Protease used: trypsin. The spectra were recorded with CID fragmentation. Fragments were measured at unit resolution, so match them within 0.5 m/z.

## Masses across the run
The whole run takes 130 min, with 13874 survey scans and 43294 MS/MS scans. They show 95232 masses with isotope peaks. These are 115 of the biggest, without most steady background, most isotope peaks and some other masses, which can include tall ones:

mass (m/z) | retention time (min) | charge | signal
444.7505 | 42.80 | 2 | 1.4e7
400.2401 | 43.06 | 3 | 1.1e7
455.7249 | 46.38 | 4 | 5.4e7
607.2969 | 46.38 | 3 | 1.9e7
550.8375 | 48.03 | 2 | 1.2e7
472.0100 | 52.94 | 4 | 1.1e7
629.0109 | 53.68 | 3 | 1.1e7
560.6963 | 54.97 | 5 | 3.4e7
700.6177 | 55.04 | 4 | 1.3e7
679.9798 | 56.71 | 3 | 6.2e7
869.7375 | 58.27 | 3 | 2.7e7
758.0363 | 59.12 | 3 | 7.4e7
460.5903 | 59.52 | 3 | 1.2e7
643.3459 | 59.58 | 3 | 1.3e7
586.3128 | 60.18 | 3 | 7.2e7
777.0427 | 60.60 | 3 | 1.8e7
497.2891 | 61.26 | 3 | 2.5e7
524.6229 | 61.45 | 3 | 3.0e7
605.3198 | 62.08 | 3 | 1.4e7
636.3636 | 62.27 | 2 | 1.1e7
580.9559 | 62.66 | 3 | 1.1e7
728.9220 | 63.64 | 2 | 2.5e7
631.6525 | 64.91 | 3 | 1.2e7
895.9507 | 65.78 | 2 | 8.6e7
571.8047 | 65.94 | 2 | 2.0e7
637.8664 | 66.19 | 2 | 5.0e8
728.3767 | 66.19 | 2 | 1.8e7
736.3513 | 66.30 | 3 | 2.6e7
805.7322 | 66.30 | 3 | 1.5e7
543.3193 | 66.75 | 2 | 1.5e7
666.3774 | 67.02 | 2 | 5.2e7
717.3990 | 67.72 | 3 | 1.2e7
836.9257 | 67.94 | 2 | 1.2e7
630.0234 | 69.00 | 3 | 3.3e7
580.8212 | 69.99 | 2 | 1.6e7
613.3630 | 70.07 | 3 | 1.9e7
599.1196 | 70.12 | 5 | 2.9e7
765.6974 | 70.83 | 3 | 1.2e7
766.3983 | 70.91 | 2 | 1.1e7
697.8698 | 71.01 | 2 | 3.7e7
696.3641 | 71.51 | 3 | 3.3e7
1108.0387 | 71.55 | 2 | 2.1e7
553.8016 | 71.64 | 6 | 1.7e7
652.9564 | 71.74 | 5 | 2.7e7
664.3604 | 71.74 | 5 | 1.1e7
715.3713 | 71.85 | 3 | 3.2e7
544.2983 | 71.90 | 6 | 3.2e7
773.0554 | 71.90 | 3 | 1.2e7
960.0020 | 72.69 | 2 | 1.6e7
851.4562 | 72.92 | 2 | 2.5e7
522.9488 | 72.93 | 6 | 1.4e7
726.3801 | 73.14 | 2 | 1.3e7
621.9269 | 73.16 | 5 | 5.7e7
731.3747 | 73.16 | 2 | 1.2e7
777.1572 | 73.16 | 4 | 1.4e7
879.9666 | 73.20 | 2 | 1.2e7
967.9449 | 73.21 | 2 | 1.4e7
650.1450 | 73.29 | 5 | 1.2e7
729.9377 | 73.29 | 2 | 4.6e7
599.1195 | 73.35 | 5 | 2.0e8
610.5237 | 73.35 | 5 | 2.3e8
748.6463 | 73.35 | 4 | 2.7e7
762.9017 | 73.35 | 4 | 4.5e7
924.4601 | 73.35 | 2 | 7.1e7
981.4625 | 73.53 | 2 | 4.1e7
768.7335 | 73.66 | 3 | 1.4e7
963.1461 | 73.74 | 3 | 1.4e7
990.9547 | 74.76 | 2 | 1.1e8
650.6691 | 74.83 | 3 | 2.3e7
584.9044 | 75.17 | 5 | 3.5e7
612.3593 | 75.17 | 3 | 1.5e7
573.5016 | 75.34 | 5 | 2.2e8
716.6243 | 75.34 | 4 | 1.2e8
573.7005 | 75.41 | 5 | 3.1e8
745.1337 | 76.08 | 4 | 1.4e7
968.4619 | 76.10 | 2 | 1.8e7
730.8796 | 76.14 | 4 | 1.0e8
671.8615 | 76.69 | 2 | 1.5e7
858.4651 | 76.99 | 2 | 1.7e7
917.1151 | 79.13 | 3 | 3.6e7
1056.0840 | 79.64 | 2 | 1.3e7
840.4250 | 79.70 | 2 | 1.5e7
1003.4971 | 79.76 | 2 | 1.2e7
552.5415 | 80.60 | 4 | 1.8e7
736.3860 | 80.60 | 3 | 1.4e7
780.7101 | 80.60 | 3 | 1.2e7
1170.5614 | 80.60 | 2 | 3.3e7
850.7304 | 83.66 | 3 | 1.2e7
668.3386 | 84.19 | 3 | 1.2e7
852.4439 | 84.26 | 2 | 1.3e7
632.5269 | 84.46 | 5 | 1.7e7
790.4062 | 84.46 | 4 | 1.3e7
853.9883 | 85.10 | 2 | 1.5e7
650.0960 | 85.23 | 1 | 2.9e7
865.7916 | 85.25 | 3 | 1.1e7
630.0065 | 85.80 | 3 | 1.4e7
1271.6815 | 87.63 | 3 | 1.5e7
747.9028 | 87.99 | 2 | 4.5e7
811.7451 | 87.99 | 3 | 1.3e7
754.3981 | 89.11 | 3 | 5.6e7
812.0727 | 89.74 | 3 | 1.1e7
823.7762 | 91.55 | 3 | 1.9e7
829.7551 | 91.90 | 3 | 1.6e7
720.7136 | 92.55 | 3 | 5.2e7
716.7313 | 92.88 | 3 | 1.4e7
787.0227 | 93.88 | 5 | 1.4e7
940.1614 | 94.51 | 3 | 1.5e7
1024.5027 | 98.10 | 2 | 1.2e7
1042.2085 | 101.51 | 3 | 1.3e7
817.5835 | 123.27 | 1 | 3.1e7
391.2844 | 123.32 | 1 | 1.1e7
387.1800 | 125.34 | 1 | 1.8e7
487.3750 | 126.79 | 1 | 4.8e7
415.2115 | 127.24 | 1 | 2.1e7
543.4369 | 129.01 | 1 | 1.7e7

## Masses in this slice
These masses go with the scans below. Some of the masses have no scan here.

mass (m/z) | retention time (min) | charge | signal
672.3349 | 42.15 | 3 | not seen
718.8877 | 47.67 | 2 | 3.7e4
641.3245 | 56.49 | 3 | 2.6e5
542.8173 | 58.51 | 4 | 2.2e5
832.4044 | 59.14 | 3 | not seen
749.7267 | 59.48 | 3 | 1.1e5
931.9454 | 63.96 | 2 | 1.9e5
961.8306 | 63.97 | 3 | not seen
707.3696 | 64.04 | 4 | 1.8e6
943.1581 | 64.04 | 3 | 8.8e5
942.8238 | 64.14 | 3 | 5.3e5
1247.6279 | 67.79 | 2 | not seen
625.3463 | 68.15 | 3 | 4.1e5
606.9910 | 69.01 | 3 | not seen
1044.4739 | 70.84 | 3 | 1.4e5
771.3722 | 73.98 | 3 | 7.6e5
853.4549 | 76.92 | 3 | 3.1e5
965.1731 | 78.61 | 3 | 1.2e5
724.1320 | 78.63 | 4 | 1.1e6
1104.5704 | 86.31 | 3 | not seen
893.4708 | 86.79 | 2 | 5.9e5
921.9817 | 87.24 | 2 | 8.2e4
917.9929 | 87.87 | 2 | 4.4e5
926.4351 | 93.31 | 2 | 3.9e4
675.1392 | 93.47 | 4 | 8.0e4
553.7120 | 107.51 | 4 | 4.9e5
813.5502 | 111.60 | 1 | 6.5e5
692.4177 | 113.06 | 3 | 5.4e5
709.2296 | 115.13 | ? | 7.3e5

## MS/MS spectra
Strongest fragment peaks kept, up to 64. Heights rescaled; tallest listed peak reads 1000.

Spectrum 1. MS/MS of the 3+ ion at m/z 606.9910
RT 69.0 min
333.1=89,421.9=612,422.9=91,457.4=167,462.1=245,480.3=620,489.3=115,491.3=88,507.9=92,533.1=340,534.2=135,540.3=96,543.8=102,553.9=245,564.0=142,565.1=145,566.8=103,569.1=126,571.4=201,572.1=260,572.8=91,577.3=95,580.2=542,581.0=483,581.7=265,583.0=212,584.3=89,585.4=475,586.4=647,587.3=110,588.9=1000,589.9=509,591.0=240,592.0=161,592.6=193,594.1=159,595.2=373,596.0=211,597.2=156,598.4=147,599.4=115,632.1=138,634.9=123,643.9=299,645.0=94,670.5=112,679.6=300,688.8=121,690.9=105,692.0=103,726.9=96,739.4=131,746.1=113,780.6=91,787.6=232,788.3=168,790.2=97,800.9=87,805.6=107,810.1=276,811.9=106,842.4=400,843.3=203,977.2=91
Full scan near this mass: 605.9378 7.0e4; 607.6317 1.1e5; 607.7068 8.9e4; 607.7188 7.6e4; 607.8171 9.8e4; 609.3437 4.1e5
Labelled peaks: y_3 333.1, y_4 462.1, y_5 533.1, y_6 632.1, y_8 842.4, y_8^2 421.9, y_9^2 457.4, y_10^2 507.9, y_14^2 746.1, y_15^2 810.1, b_9^2 489.3, b_12^2 643.9, b_13^2 679.6, b_15^2 787.6, b_9-18^2 480.3, b_11-18^2 585.4, y_5 iso1 534.2, y_8 iso1 843.3
Top candidate: SIQEFSLTAPLVAESAR
Confidence: firm, 99%

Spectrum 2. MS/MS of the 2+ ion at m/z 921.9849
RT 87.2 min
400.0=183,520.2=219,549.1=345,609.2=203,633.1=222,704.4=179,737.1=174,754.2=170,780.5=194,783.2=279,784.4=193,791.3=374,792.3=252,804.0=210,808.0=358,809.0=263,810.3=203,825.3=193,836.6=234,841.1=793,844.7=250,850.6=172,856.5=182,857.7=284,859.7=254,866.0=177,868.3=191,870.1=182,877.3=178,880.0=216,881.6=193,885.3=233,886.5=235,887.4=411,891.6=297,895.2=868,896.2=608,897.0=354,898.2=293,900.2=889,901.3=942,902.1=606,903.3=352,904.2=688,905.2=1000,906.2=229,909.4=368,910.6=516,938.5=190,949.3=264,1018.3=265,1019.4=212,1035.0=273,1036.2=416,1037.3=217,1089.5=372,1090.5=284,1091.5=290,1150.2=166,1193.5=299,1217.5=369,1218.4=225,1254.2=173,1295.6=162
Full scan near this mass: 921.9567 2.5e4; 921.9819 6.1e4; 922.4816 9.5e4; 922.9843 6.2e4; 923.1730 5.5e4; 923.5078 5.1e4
Labelled peaks: y_5 549.1, y_7 791.3, y_8 905.2, y_9 1018.3, y_10 1089.5, y_11 1217.5, b_4 400.0, b_7 754.2, b_8 825.3, b_9 938.5, y_11^2 or b_6-17 609.2, y_8 iso1 906.2, y_9 iso1 1019.4, y_10 iso1 1090.5, y_11 iso1 1218.4
Top candidate: [Carbamidomethyl]-LGGDLLQALNEITESGR
Confidence: tentative, 60%
Not ruled out: LGGD[Carbamidomethyl]LLQALNEITESGR (speculative, 5%); none of these (speculative, 35%)

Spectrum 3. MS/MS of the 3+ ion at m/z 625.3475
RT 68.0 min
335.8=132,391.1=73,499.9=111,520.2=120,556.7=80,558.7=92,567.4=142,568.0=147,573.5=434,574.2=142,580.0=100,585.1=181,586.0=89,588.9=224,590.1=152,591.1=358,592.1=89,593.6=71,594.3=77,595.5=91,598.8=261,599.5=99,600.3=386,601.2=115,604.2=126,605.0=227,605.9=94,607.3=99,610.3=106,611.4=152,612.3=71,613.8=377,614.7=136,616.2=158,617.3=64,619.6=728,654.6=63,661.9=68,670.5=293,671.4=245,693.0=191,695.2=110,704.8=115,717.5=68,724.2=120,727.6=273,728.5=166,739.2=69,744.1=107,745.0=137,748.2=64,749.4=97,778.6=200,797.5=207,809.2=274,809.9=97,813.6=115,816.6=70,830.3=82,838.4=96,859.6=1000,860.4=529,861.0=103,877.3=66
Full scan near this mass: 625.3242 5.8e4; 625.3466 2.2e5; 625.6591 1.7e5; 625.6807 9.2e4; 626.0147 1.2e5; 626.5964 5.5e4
Labelled peaks: nothing assigned
Top candidate: unidentified

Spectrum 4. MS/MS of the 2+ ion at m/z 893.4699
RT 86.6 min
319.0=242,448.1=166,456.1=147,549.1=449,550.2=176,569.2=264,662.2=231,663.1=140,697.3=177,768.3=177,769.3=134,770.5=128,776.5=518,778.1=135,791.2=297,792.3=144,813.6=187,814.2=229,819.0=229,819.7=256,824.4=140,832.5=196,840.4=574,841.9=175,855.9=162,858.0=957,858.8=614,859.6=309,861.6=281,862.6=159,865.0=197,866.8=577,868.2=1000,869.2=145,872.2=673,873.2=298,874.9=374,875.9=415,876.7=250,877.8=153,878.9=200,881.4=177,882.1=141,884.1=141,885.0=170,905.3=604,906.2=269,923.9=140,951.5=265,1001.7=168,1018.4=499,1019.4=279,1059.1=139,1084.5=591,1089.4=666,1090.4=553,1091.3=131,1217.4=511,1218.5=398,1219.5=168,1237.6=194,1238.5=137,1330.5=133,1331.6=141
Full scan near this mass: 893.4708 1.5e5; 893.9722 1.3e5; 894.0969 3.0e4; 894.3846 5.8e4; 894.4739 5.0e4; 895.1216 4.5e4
Labelled peaks: y_3 319.0, y_4 448.1, y_5 549.1, y_6 662.2, y_7 791.2, y_8 905.3, y_9 1018.4, y_10 1089.4, y_11 1217.4, y_12 1330.5, b_5 456.1, b_6 569.2, b_7 697.3, b_8 768.3, b_9 881.4, b_12 1237.6, y_5 iso1 550.2, y_7 iso1 792.3, y_8 iso1 906.2, y_9 iso1 1019.4, y_10 iso1 1090.4, y_11 iso1 1218.5, b_12 iso1 1238.5
Top candidate: LGGDLLQALNEITESGR
Confidence: firm, 99%

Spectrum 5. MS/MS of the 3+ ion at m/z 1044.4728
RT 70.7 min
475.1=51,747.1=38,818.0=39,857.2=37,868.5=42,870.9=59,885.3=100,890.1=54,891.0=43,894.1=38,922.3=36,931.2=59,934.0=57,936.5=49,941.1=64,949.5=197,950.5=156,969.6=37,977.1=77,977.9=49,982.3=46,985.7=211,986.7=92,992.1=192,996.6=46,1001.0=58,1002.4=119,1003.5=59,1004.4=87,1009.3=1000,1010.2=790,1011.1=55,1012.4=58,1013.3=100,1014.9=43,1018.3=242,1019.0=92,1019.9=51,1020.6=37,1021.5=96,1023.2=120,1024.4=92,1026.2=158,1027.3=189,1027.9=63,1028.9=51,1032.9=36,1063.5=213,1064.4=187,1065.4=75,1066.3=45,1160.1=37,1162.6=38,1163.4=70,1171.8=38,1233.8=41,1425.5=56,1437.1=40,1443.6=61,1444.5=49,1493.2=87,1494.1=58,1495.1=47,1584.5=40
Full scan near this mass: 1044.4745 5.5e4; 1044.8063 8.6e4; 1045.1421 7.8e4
Labelled peaks: y_8 949.5, y_9 1063.5, y_10 1162.6, y_11 1233.8, b_14 1584.5, b_16^2 885.3, b_18^2 985.7, b_26^2 1443.6, b_27^2 1493.2, b_19-18^2 1026.2
Top candidate: IGLSNFDC[Carbamidomethyl]GTC[Carbamidomethyl]QAC[Carbamidomethyl]QGEAVNPYC[Carbamidomethyl]AVLVK
Confidence: good, 90%

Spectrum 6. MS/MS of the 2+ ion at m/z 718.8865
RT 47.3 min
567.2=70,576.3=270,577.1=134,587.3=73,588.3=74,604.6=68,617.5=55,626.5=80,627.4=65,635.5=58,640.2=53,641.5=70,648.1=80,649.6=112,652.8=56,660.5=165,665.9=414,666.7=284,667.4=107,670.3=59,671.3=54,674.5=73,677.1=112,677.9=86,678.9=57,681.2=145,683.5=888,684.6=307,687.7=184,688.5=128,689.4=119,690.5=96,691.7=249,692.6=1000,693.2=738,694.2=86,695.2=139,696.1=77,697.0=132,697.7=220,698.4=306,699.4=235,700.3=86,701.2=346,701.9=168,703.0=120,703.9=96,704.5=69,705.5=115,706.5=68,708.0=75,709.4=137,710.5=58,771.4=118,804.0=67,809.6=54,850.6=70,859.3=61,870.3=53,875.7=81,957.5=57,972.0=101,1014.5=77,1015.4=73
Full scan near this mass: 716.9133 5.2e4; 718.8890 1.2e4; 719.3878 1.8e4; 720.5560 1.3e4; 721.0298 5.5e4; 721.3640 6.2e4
Labelled peaks: y_5 587.3, y_7 771.4, y_9 957.5, y_10 1014.5, y_11^2 576.3, b_5 567.2, b_8 850.6
Top candidate: [Carbamidomethyl]-VEHGSVALPAIMR
Confidence: speculative, 35%
Not ruled out: VE[Carbamidomethyl]HGSVALPAIMR (speculative, 20%); VEH[Carbamidomethyl]GSVALPAIMR (speculative, 10%); none of these (speculative, 35%)

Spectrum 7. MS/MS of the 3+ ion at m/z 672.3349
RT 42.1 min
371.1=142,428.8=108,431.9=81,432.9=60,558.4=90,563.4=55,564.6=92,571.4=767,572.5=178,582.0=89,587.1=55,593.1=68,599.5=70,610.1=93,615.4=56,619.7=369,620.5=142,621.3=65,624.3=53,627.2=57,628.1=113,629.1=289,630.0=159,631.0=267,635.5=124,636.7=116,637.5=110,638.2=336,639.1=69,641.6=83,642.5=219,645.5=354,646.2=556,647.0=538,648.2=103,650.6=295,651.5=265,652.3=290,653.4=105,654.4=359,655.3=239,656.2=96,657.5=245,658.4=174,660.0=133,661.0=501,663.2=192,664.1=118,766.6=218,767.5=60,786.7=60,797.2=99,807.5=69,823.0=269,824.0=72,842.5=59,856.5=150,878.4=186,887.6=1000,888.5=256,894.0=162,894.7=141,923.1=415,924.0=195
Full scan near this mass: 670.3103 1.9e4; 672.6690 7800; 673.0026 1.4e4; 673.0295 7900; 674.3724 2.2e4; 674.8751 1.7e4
Labelled peaks: y_9^2 571.4, y_10^2 629.1, y_12^2 766.6, y_13^2 823.0, y_14^2 887.6, y_15^2 923.1, b_3 371.1
Top candidate: [Carbamidomethyl]-IAELC[Carbamidomethyl]DDPKERDDILR
Confidence: good, 85%
Not ruled out: none of these (speculative, 15%)

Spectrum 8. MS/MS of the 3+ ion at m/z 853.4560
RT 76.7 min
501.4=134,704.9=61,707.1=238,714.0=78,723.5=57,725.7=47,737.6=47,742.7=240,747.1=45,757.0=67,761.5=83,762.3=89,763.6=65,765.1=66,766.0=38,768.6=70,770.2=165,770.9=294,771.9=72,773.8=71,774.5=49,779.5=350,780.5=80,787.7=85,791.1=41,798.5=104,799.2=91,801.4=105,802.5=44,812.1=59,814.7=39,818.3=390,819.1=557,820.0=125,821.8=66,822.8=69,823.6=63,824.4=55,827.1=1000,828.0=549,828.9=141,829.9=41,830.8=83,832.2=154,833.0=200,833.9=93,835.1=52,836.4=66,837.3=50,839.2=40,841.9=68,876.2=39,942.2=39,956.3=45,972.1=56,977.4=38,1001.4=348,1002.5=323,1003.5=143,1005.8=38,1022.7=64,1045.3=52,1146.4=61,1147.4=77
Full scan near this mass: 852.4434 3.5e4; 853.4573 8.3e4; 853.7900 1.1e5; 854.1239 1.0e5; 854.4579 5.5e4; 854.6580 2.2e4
Labelled peaks: y_9 1001.4, y_9^2 501.4, y_13^2 707.1, y_15^2 821.8, b_7 801.4, b_9 1045.3, b_10 1146.4, b_14^2 779.5, b_18^2 977.4, b_15-18^2 819.1, b_7 iso1 802.5
Top candidate: ITFPREGDETPNSIPADIVFVIK
Confidence: good, 90%

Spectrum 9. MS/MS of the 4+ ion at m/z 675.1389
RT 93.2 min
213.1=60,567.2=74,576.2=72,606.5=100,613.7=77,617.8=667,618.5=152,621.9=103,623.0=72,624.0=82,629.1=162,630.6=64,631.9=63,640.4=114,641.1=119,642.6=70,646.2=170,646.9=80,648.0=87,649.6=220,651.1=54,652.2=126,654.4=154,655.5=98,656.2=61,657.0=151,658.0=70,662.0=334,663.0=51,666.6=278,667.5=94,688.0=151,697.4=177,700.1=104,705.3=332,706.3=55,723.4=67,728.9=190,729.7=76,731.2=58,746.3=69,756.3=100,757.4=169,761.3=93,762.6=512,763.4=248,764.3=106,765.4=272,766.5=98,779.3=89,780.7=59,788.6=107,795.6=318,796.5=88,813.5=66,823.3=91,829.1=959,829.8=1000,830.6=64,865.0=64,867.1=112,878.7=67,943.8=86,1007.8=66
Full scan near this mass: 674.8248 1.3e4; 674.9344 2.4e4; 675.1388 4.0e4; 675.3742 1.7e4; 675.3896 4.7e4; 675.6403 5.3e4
Labelled peaks: y_14^2 700.1, y_15^2 765.4, y_18^2 943.8, y_19^2 1007.8, y_20^3 705.3, y_22^3 762.6, y_23^3 795.6, y_24^3 829.1, y_25^3 867.1, b_2 213.1
Top candidate: VLTVTAVQENLMSALAEARKGLAALK
Confidence: firm, 99%

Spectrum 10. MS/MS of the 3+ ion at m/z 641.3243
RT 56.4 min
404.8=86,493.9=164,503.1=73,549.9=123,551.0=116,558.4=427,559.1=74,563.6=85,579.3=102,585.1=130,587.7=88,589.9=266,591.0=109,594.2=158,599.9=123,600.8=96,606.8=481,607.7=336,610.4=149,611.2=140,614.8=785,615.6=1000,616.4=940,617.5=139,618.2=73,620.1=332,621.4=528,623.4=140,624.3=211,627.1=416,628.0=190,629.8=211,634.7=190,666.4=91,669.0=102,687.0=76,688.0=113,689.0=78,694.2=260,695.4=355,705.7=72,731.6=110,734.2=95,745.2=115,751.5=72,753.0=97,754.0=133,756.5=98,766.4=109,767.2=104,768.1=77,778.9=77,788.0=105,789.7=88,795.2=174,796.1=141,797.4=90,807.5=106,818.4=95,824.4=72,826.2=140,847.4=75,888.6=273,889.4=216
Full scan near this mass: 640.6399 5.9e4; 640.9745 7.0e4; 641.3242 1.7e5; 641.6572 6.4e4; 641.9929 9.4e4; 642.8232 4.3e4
Labelled peaks: y_6 694.2, y_7 807.5, b_7 766.4, b_9^2 493.9, b_10^2 558.4, b_11^2 614.8, b_13^2 687.0, b_16^2 888.6
Top candidate: RPLGQLTGYELGSC[Carbamidomethyl]GWK
Confidence: firm, 98%

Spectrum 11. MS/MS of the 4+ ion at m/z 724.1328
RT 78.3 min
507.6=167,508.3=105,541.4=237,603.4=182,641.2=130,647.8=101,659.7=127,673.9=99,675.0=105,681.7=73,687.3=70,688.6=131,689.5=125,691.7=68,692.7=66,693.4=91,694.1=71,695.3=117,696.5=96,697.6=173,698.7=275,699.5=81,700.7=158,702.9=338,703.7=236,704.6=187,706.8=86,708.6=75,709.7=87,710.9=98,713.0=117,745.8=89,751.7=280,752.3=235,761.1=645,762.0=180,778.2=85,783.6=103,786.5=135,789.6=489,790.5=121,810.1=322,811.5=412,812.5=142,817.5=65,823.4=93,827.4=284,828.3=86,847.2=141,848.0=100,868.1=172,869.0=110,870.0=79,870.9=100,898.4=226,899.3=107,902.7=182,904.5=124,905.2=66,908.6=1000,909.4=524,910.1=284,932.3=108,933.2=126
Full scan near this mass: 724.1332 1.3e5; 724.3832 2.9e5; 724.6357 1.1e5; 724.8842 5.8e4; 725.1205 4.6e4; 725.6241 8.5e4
Labelled peaks: y_13^2 761.1, y_14^2 811.5, y_15^2 868.1, y_18^3 702.9, y_20^3 789.6, y_23^3 908.6, b_12^2 687.3, b_17^2 933.2
Top candidate: VADELLFEELLTPEGAHIRQELNTR
Confidence: firm, 98%

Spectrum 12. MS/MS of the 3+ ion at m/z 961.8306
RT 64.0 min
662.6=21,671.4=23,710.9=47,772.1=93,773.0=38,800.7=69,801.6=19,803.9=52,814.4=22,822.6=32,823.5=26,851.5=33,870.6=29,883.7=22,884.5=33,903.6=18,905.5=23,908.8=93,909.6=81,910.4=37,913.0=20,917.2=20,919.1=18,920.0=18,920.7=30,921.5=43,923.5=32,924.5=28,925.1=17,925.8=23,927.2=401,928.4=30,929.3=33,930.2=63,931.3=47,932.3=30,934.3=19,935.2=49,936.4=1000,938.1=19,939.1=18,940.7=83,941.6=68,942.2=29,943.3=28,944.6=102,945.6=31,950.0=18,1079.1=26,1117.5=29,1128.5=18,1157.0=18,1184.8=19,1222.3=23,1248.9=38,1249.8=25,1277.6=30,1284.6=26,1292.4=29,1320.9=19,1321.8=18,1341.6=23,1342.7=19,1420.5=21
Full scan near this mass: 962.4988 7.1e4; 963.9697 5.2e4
Labelled peaks: y_13^2 772.1, y_14^2 822.6, b_11 1341.6, b_11 iso1 1342.7
Top candidate: FTHLGH[Carbamidomethyl]ILTYTPQNNEFQLQLSPK
Confidence: speculative, 15%
Not ruled out: [Carbamidomethyl]-FTHLGHILTYTPQNNEFQLQLSPK (speculative, 10%); FTH[Carbamidomethyl]LGHILTYTPQNNEFQLQLSPK (speculative, 5%); none of these (fair, 70%)

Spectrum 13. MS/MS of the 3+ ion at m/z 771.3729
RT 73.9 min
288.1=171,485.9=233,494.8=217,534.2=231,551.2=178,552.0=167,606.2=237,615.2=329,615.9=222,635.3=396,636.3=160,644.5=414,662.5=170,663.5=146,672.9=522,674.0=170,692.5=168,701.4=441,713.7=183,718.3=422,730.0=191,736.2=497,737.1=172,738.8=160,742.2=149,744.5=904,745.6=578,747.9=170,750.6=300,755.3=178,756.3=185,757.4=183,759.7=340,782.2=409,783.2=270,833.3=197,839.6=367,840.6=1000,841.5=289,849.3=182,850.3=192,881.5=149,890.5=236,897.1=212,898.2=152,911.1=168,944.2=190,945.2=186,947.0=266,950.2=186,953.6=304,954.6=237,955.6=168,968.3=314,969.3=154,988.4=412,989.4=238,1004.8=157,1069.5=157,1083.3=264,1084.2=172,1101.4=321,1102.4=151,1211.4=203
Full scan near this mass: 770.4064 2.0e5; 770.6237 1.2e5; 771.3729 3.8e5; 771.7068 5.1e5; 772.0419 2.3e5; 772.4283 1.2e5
Labelled peaks: y_2 288.1, y_4 534.2, y_5 635.3, y_6 782.2, y_7 911.1, y_8 968.3, y_9 1083.3, y_10 1211.4, b_8 988.4, b_8^2 494.8, b_9 1101.4, b_9^2 551.2, b_10^2 615.2, b_11^2 672.9, b_12^2 701.4, b_14^2 839.6, b_18^2 1069.5, y_10^2 or b_10-18^2 606.2, y_5 iso1 636.3, y_8 iso1 969.3, b_8 iso1 989.4, y_9 iso1 1084.2, b_9 iso1 1102.4
Top candidate: [Carbamidomethyl]-C[Carbamidomethyl]SVIRDSLLQDGEFTMDLR
Confidence: tentative, 50%
Not ruled out: C[Carbamidomethyl]SVIRD[Carbamidomethyl]SLLQDGEFTMDLR (speculative, 5%); none of these (tentative, 45%)

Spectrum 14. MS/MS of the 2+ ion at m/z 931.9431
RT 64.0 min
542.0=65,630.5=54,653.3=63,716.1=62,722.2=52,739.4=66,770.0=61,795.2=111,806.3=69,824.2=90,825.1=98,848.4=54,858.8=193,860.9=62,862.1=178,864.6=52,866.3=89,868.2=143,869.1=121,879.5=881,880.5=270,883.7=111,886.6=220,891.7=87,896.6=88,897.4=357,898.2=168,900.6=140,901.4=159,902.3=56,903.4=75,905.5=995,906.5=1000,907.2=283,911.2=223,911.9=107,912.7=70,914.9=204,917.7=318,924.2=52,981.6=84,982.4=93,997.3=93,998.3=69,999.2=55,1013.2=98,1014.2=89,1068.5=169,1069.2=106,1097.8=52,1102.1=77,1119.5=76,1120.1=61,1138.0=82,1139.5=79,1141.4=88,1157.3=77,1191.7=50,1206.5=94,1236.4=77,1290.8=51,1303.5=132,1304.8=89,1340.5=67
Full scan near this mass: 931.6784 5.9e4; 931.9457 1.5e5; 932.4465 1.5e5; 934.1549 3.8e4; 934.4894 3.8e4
Labelled peaks: y_5 722.2, y_7 997.3, y_8 1068.5, y_10 1304.8, y_13^2 824.2, b_7 795.2, b_8 866.3, b_9 1013.2, b_10 1141.4, y_14-18^2 879.5, b_5-17 542.0, b_8-18 848.4, y_7 iso1 998.3
Top candidate: SQLDDVHAFQQFNWK
Confidence: firm, 99%

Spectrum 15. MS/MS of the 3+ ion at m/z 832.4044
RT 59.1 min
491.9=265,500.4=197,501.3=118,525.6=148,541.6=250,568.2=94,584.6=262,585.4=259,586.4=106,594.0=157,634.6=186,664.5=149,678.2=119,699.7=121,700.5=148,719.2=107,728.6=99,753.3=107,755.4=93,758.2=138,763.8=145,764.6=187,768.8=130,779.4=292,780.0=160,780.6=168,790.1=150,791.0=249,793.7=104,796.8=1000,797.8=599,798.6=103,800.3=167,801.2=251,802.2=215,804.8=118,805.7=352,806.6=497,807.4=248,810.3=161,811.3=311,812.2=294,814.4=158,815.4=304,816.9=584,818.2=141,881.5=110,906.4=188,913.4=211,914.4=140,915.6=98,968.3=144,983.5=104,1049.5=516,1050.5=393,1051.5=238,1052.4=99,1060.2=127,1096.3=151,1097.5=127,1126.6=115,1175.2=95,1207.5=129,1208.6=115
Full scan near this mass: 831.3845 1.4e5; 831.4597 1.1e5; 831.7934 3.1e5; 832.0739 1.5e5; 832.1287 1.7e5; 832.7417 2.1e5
Labelled peaks: nothing assigned
Top candidate: not identified

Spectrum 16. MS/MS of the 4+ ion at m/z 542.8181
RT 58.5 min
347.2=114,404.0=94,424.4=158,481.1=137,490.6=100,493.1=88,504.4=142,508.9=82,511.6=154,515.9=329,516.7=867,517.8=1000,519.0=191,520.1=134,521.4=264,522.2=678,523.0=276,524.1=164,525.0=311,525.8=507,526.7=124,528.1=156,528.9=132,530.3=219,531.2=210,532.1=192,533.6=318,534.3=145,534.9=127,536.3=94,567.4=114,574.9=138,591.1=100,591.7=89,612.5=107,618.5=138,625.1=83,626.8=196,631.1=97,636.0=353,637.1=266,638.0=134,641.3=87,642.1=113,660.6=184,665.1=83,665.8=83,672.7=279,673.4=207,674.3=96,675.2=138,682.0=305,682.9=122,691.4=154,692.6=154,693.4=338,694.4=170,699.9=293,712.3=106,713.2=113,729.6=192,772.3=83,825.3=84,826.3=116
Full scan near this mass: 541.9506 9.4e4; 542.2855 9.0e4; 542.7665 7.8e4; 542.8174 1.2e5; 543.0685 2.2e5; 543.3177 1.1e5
Labelled peaks: y_4 530.3, y_5 693.4, y_9^2 567.4, y_10^2 636.0, y_11^2 692.6, b_9^2 574.9, b_11^2 682.0, y_5 iso1 694.4
Top candidate: RQLLNC[Carbamidomethyl]LHIITLYNRIK
Confidence: firm, 99%

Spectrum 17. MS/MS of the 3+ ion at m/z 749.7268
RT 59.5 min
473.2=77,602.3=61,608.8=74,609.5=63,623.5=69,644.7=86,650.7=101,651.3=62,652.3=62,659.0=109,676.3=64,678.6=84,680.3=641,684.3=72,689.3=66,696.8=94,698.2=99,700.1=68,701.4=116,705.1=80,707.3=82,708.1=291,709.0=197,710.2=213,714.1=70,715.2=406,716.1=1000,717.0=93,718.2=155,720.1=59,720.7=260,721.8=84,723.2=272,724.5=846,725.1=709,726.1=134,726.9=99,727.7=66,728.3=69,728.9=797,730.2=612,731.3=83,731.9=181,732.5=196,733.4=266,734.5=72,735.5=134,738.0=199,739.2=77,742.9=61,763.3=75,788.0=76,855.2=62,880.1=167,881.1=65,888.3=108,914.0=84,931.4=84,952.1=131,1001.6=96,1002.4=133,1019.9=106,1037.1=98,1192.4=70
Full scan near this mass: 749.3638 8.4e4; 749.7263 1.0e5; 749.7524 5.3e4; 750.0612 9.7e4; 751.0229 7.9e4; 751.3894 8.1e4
Labelled peaks: y_4 473.2, y_8 931.4, y_9 1002.4, y_12^2 676.3, b_11^2 623.5, b_12^2 659.0, b_13^2 716.1, b_16^2 888.3, b_17^2 952.1, b_19^2 1037.1, y_6-18 728.3, b_6-18 680.3, b_18^2 or y_18-18^2 1001.6
Top candidate: LNRLNSVVGEYANAC[Carbamidomethyl]LQVAR
Confidence: firm, 99%

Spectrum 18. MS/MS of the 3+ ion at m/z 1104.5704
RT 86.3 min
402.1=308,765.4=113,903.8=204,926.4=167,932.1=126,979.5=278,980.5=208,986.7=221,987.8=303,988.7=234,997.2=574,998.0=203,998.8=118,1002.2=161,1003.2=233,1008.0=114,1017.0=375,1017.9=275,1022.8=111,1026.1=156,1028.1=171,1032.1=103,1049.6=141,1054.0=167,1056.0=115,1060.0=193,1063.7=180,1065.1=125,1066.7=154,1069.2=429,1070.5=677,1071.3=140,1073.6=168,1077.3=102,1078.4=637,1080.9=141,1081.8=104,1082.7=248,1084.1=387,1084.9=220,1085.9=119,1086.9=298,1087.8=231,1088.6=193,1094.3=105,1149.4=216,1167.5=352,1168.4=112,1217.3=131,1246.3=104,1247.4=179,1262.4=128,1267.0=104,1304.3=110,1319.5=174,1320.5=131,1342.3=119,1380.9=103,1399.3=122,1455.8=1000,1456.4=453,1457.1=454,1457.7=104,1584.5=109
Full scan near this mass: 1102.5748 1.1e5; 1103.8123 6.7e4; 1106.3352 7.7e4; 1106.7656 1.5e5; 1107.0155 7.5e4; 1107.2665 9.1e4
Labelled peaks: y_4 402.1, y_10 1149.4, y_11 1262.4, y_18^2 997.2, y_21^2 1167.5, b_8 979.5, b_11 1319.5, b_23^2 1342.3, b_24^2 1399.3, b_25^2 1455.8, b_8 iso1 980.5, b_11 iso1 1320.5
Top candidate: [Carbamidomethyl]-RVYGSFLVNPEPGYNVSLLYDLENLPASK
Confidence: speculative, 35%
Not ruled out: none of these (fair, 65%)

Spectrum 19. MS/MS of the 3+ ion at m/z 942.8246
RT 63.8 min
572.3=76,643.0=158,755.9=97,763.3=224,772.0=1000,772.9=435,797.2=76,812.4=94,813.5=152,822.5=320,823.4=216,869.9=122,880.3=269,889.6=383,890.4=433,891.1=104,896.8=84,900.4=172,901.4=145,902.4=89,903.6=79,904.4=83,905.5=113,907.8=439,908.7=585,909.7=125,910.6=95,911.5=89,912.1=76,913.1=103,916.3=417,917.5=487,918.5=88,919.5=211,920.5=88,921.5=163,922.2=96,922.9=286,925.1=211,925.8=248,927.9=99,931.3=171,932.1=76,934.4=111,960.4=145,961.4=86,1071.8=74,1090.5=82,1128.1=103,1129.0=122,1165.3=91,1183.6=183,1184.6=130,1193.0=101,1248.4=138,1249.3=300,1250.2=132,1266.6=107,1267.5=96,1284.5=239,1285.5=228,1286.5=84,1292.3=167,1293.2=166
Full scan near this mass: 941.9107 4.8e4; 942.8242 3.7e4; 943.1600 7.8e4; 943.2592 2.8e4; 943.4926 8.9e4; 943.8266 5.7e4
Labelled peaks: y_5 572.3, y_7 813.5, y_8 960.4, y_13^2 772.0, y_14^2 822.5, b_8 919.5, b_10 1183.6, b_11 1284.5, b_11^2 643.0, b_14^2 812.4, b_18^2 1071.8, b_19^2 1128.1, b_22^2 1292.3, b_11-18 1266.6, b_8 iso1 920.5, y_8 iso1 961.4, b_10 iso1 1184.6, b_11-18 iso1 1267.5, b_11 iso1 1285.5
Top candidate: FTHLGHILTYTPQNNEFQLQLSPK
Confidence: firm, 99%

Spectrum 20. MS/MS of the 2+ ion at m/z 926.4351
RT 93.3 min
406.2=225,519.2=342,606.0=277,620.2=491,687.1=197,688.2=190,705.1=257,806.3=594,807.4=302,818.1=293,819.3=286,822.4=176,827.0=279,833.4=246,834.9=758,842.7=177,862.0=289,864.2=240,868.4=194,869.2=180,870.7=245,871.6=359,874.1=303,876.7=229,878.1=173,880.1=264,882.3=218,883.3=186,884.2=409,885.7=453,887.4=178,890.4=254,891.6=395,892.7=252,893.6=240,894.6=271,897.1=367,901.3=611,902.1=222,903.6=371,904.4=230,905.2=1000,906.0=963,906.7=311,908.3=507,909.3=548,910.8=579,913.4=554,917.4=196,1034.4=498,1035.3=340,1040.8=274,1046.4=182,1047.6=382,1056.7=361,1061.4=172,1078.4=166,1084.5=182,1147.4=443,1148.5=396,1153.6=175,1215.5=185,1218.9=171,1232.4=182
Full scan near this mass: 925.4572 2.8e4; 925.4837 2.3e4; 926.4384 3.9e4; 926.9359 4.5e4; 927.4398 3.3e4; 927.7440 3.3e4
Labelled peaks: y_3 406.2, y_4 519.2, y_5 620.2, y_6 806.3, y_8 1034.4, y_9 1147.4, b_5 606.0, b_6 705.1, b_7 818.1, b_9 1046.4, b_10 1232.4, b_6-18 687.1, p-18^2 917.4, y_6 iso1 807.4, y_8 iso1 1035.3, y_9 iso1 1148.5
Top candidate: DC[Carbamidomethyl]GTD[Carbamidomethyl]VLDLWTLMQK
Confidence: speculative, 25%
Not ruled out: [Carbamidomethyl]-DC[Carbamidomethyl]GTDVLDLWTLMQK (speculative, 20%); D[Carbamidomethyl]C[Carbamidomethyl]GTDVLDLWTLMQK (speculative, 10%); none of these (tentative, 45%)

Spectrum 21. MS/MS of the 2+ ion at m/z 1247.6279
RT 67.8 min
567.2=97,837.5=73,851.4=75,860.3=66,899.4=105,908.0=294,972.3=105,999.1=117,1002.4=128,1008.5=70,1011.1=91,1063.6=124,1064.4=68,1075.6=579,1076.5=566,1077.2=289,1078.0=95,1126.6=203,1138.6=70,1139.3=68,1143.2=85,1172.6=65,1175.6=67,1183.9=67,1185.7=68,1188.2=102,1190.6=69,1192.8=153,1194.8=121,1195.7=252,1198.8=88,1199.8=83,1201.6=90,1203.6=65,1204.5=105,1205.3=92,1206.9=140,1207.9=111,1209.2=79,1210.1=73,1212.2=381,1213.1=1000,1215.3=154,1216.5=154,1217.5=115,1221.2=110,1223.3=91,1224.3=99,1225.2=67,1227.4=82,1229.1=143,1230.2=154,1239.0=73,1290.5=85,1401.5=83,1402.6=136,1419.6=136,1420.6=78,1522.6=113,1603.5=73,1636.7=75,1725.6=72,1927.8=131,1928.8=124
Labelled peaks: y_5 567.2, y_9 1063.6, y_10 1192.8, y_13 1522.6, y_18^2 1011.1, y_19^2 1075.6, b_9 972.3, b_15^2 851.4, b_17 1927.8, y_9 iso1 1064.4, b_17 iso1 1928.8
Top candidate: [Carbamidomethyl]-SVTEQGAELSNEERNLLSVAYK
Confidence: speculative, 35%
Not ruled out: none of these (fair, 65%)

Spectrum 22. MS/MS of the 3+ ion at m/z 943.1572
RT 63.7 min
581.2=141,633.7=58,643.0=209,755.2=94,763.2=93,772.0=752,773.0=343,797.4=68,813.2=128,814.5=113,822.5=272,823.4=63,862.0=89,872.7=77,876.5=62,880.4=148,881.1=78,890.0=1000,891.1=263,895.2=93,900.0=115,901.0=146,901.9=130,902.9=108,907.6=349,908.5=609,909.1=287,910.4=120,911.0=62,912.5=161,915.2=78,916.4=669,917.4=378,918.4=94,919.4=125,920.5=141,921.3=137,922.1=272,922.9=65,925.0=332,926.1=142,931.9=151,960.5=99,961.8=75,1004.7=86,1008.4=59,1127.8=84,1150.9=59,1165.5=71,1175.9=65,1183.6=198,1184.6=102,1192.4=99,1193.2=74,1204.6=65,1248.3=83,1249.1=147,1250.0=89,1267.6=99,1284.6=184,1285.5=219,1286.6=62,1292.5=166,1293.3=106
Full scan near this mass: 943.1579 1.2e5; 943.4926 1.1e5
Labelled peaks: y_8 960.5, y_13^2 772.0, y_14^2 822.5, b_8 919.4, b_10 1183.6, b_11 1284.6, b_11^2 643.0, b_20^2 1192.4, b_21^2 1249.1, b_22^2 1292.5, b_22^3 862.0, b_16-18^2 925.0, b_10 iso1 1184.6
Top candidate: FTHLGHILTYTPQNNEFQLQLSPK selected as M+1
Confidence: tentative, 45%
Not ruled out: FTHLGHILTYTPQNNEFQLQ[Deamidated]LSPK (speculative, 10%); FTHLGHILTYTPQNN[Deamidated]EFQLQLSPK (speculative, 10%); none of these (speculative, 35%)

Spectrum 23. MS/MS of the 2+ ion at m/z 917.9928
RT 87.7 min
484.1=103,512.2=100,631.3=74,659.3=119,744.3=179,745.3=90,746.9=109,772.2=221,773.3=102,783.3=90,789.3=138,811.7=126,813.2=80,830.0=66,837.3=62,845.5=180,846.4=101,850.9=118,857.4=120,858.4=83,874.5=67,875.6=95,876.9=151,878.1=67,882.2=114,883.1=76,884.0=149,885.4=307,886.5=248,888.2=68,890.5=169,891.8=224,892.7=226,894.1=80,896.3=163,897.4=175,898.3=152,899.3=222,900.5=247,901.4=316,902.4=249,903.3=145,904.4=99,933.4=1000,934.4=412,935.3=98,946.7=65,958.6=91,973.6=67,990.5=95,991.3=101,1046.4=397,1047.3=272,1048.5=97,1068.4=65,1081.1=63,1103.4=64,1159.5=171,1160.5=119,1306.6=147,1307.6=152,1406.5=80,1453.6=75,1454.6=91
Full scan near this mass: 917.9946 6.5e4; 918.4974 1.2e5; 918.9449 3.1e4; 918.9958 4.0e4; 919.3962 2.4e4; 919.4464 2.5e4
Labelled peaks: y_8 933.4, y_9 1046.4, y_11 1306.6, y_12 1453.6, b_7 789.3, y_6-17 659.3, a_8 874.5, y_10 or b_10 1159.5, y_8 iso1 934.4, y_9 iso1 1047.3
Top candidate: [Carbamidomethyl]-GPGLFFILPC[Carbamidomethyl]TDSLIK
Confidence: speculative, 35%
Not ruled out: none of these (fair, 65%)

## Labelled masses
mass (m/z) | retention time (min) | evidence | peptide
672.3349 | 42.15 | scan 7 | [Carbamidomethyl]-IAELC[Carbamidomethyl]DDPKERDDILR
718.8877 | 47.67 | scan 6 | [Carbamidomethyl]-VEHGSVALPAIMR (only a guess)
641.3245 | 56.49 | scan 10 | RPLGQLTGYELGSC[Carbamidomethyl]GWK
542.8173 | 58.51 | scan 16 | RQLLNC[Carbamidomethyl]LHIITLYNRIK
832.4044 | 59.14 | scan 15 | unlabelled
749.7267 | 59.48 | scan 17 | LNRLNSVVGEYANAC[Carbamidomethyl]LQVAR
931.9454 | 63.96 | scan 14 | SQLDDVHAFQQFNWK
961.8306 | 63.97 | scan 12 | FTHLGH[Carbamidomethyl]ILTYTPQNNEFQLQLSPK (only a guess)
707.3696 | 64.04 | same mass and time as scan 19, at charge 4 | FTHLGHILTYTPQNNEFQLQLSPK
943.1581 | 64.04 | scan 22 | FTHLGHILTYTPQNNEFQLQLSPK selected as M+1 (only a guess)
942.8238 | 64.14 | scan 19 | FTHLGHILTYTPQNNEFQLQLSPK
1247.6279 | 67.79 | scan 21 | [Carbamidomethyl]-SVTEQGAELSNEERNLLSVAYK (only a guess)
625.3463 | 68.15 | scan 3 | unlabelled
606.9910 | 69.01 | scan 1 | SIQEFSLTAPLVAESAR
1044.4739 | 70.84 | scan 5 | IGLSNFDC[Carbamidomethyl]GTC[Carbamidomethyl]QAC[Carbamidomethyl]QGEAVNPYC[Carbamidomethyl]AVLVK
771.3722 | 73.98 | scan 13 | [Carbamidomethyl]-C[Carbamidomethyl]SVIRDSLLQDGEFTMDLR (uncertain)
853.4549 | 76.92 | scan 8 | ITFPREGDETPNSIPADIVFVIK
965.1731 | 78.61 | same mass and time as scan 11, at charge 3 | VADELLFEELLTPEGAHIRQELNTR
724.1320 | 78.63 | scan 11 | VADELLFEELLTPEGAHIRQELNTR
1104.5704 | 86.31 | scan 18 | [Carbamidomethyl]-RVYGSFLVNPEPGYNVSLLYDLENLPASK (only a guess)
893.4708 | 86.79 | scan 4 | LGGDLLQALNEITESGR
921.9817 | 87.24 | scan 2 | [Carbamidomethyl]-LGGDLLQALNEITESGR (uncertain)
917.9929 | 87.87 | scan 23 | [Carbamidomethyl]-GPGLFFILPC[Carbamidomethyl]TDSLIK (only a guess)
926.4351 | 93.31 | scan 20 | DC[Carbamidomethyl]GTD[Carbamidomethyl]VLDLWTLMQK (only a guess)
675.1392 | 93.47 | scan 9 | VLTVTAVQENLMSALAEARKGLAALK
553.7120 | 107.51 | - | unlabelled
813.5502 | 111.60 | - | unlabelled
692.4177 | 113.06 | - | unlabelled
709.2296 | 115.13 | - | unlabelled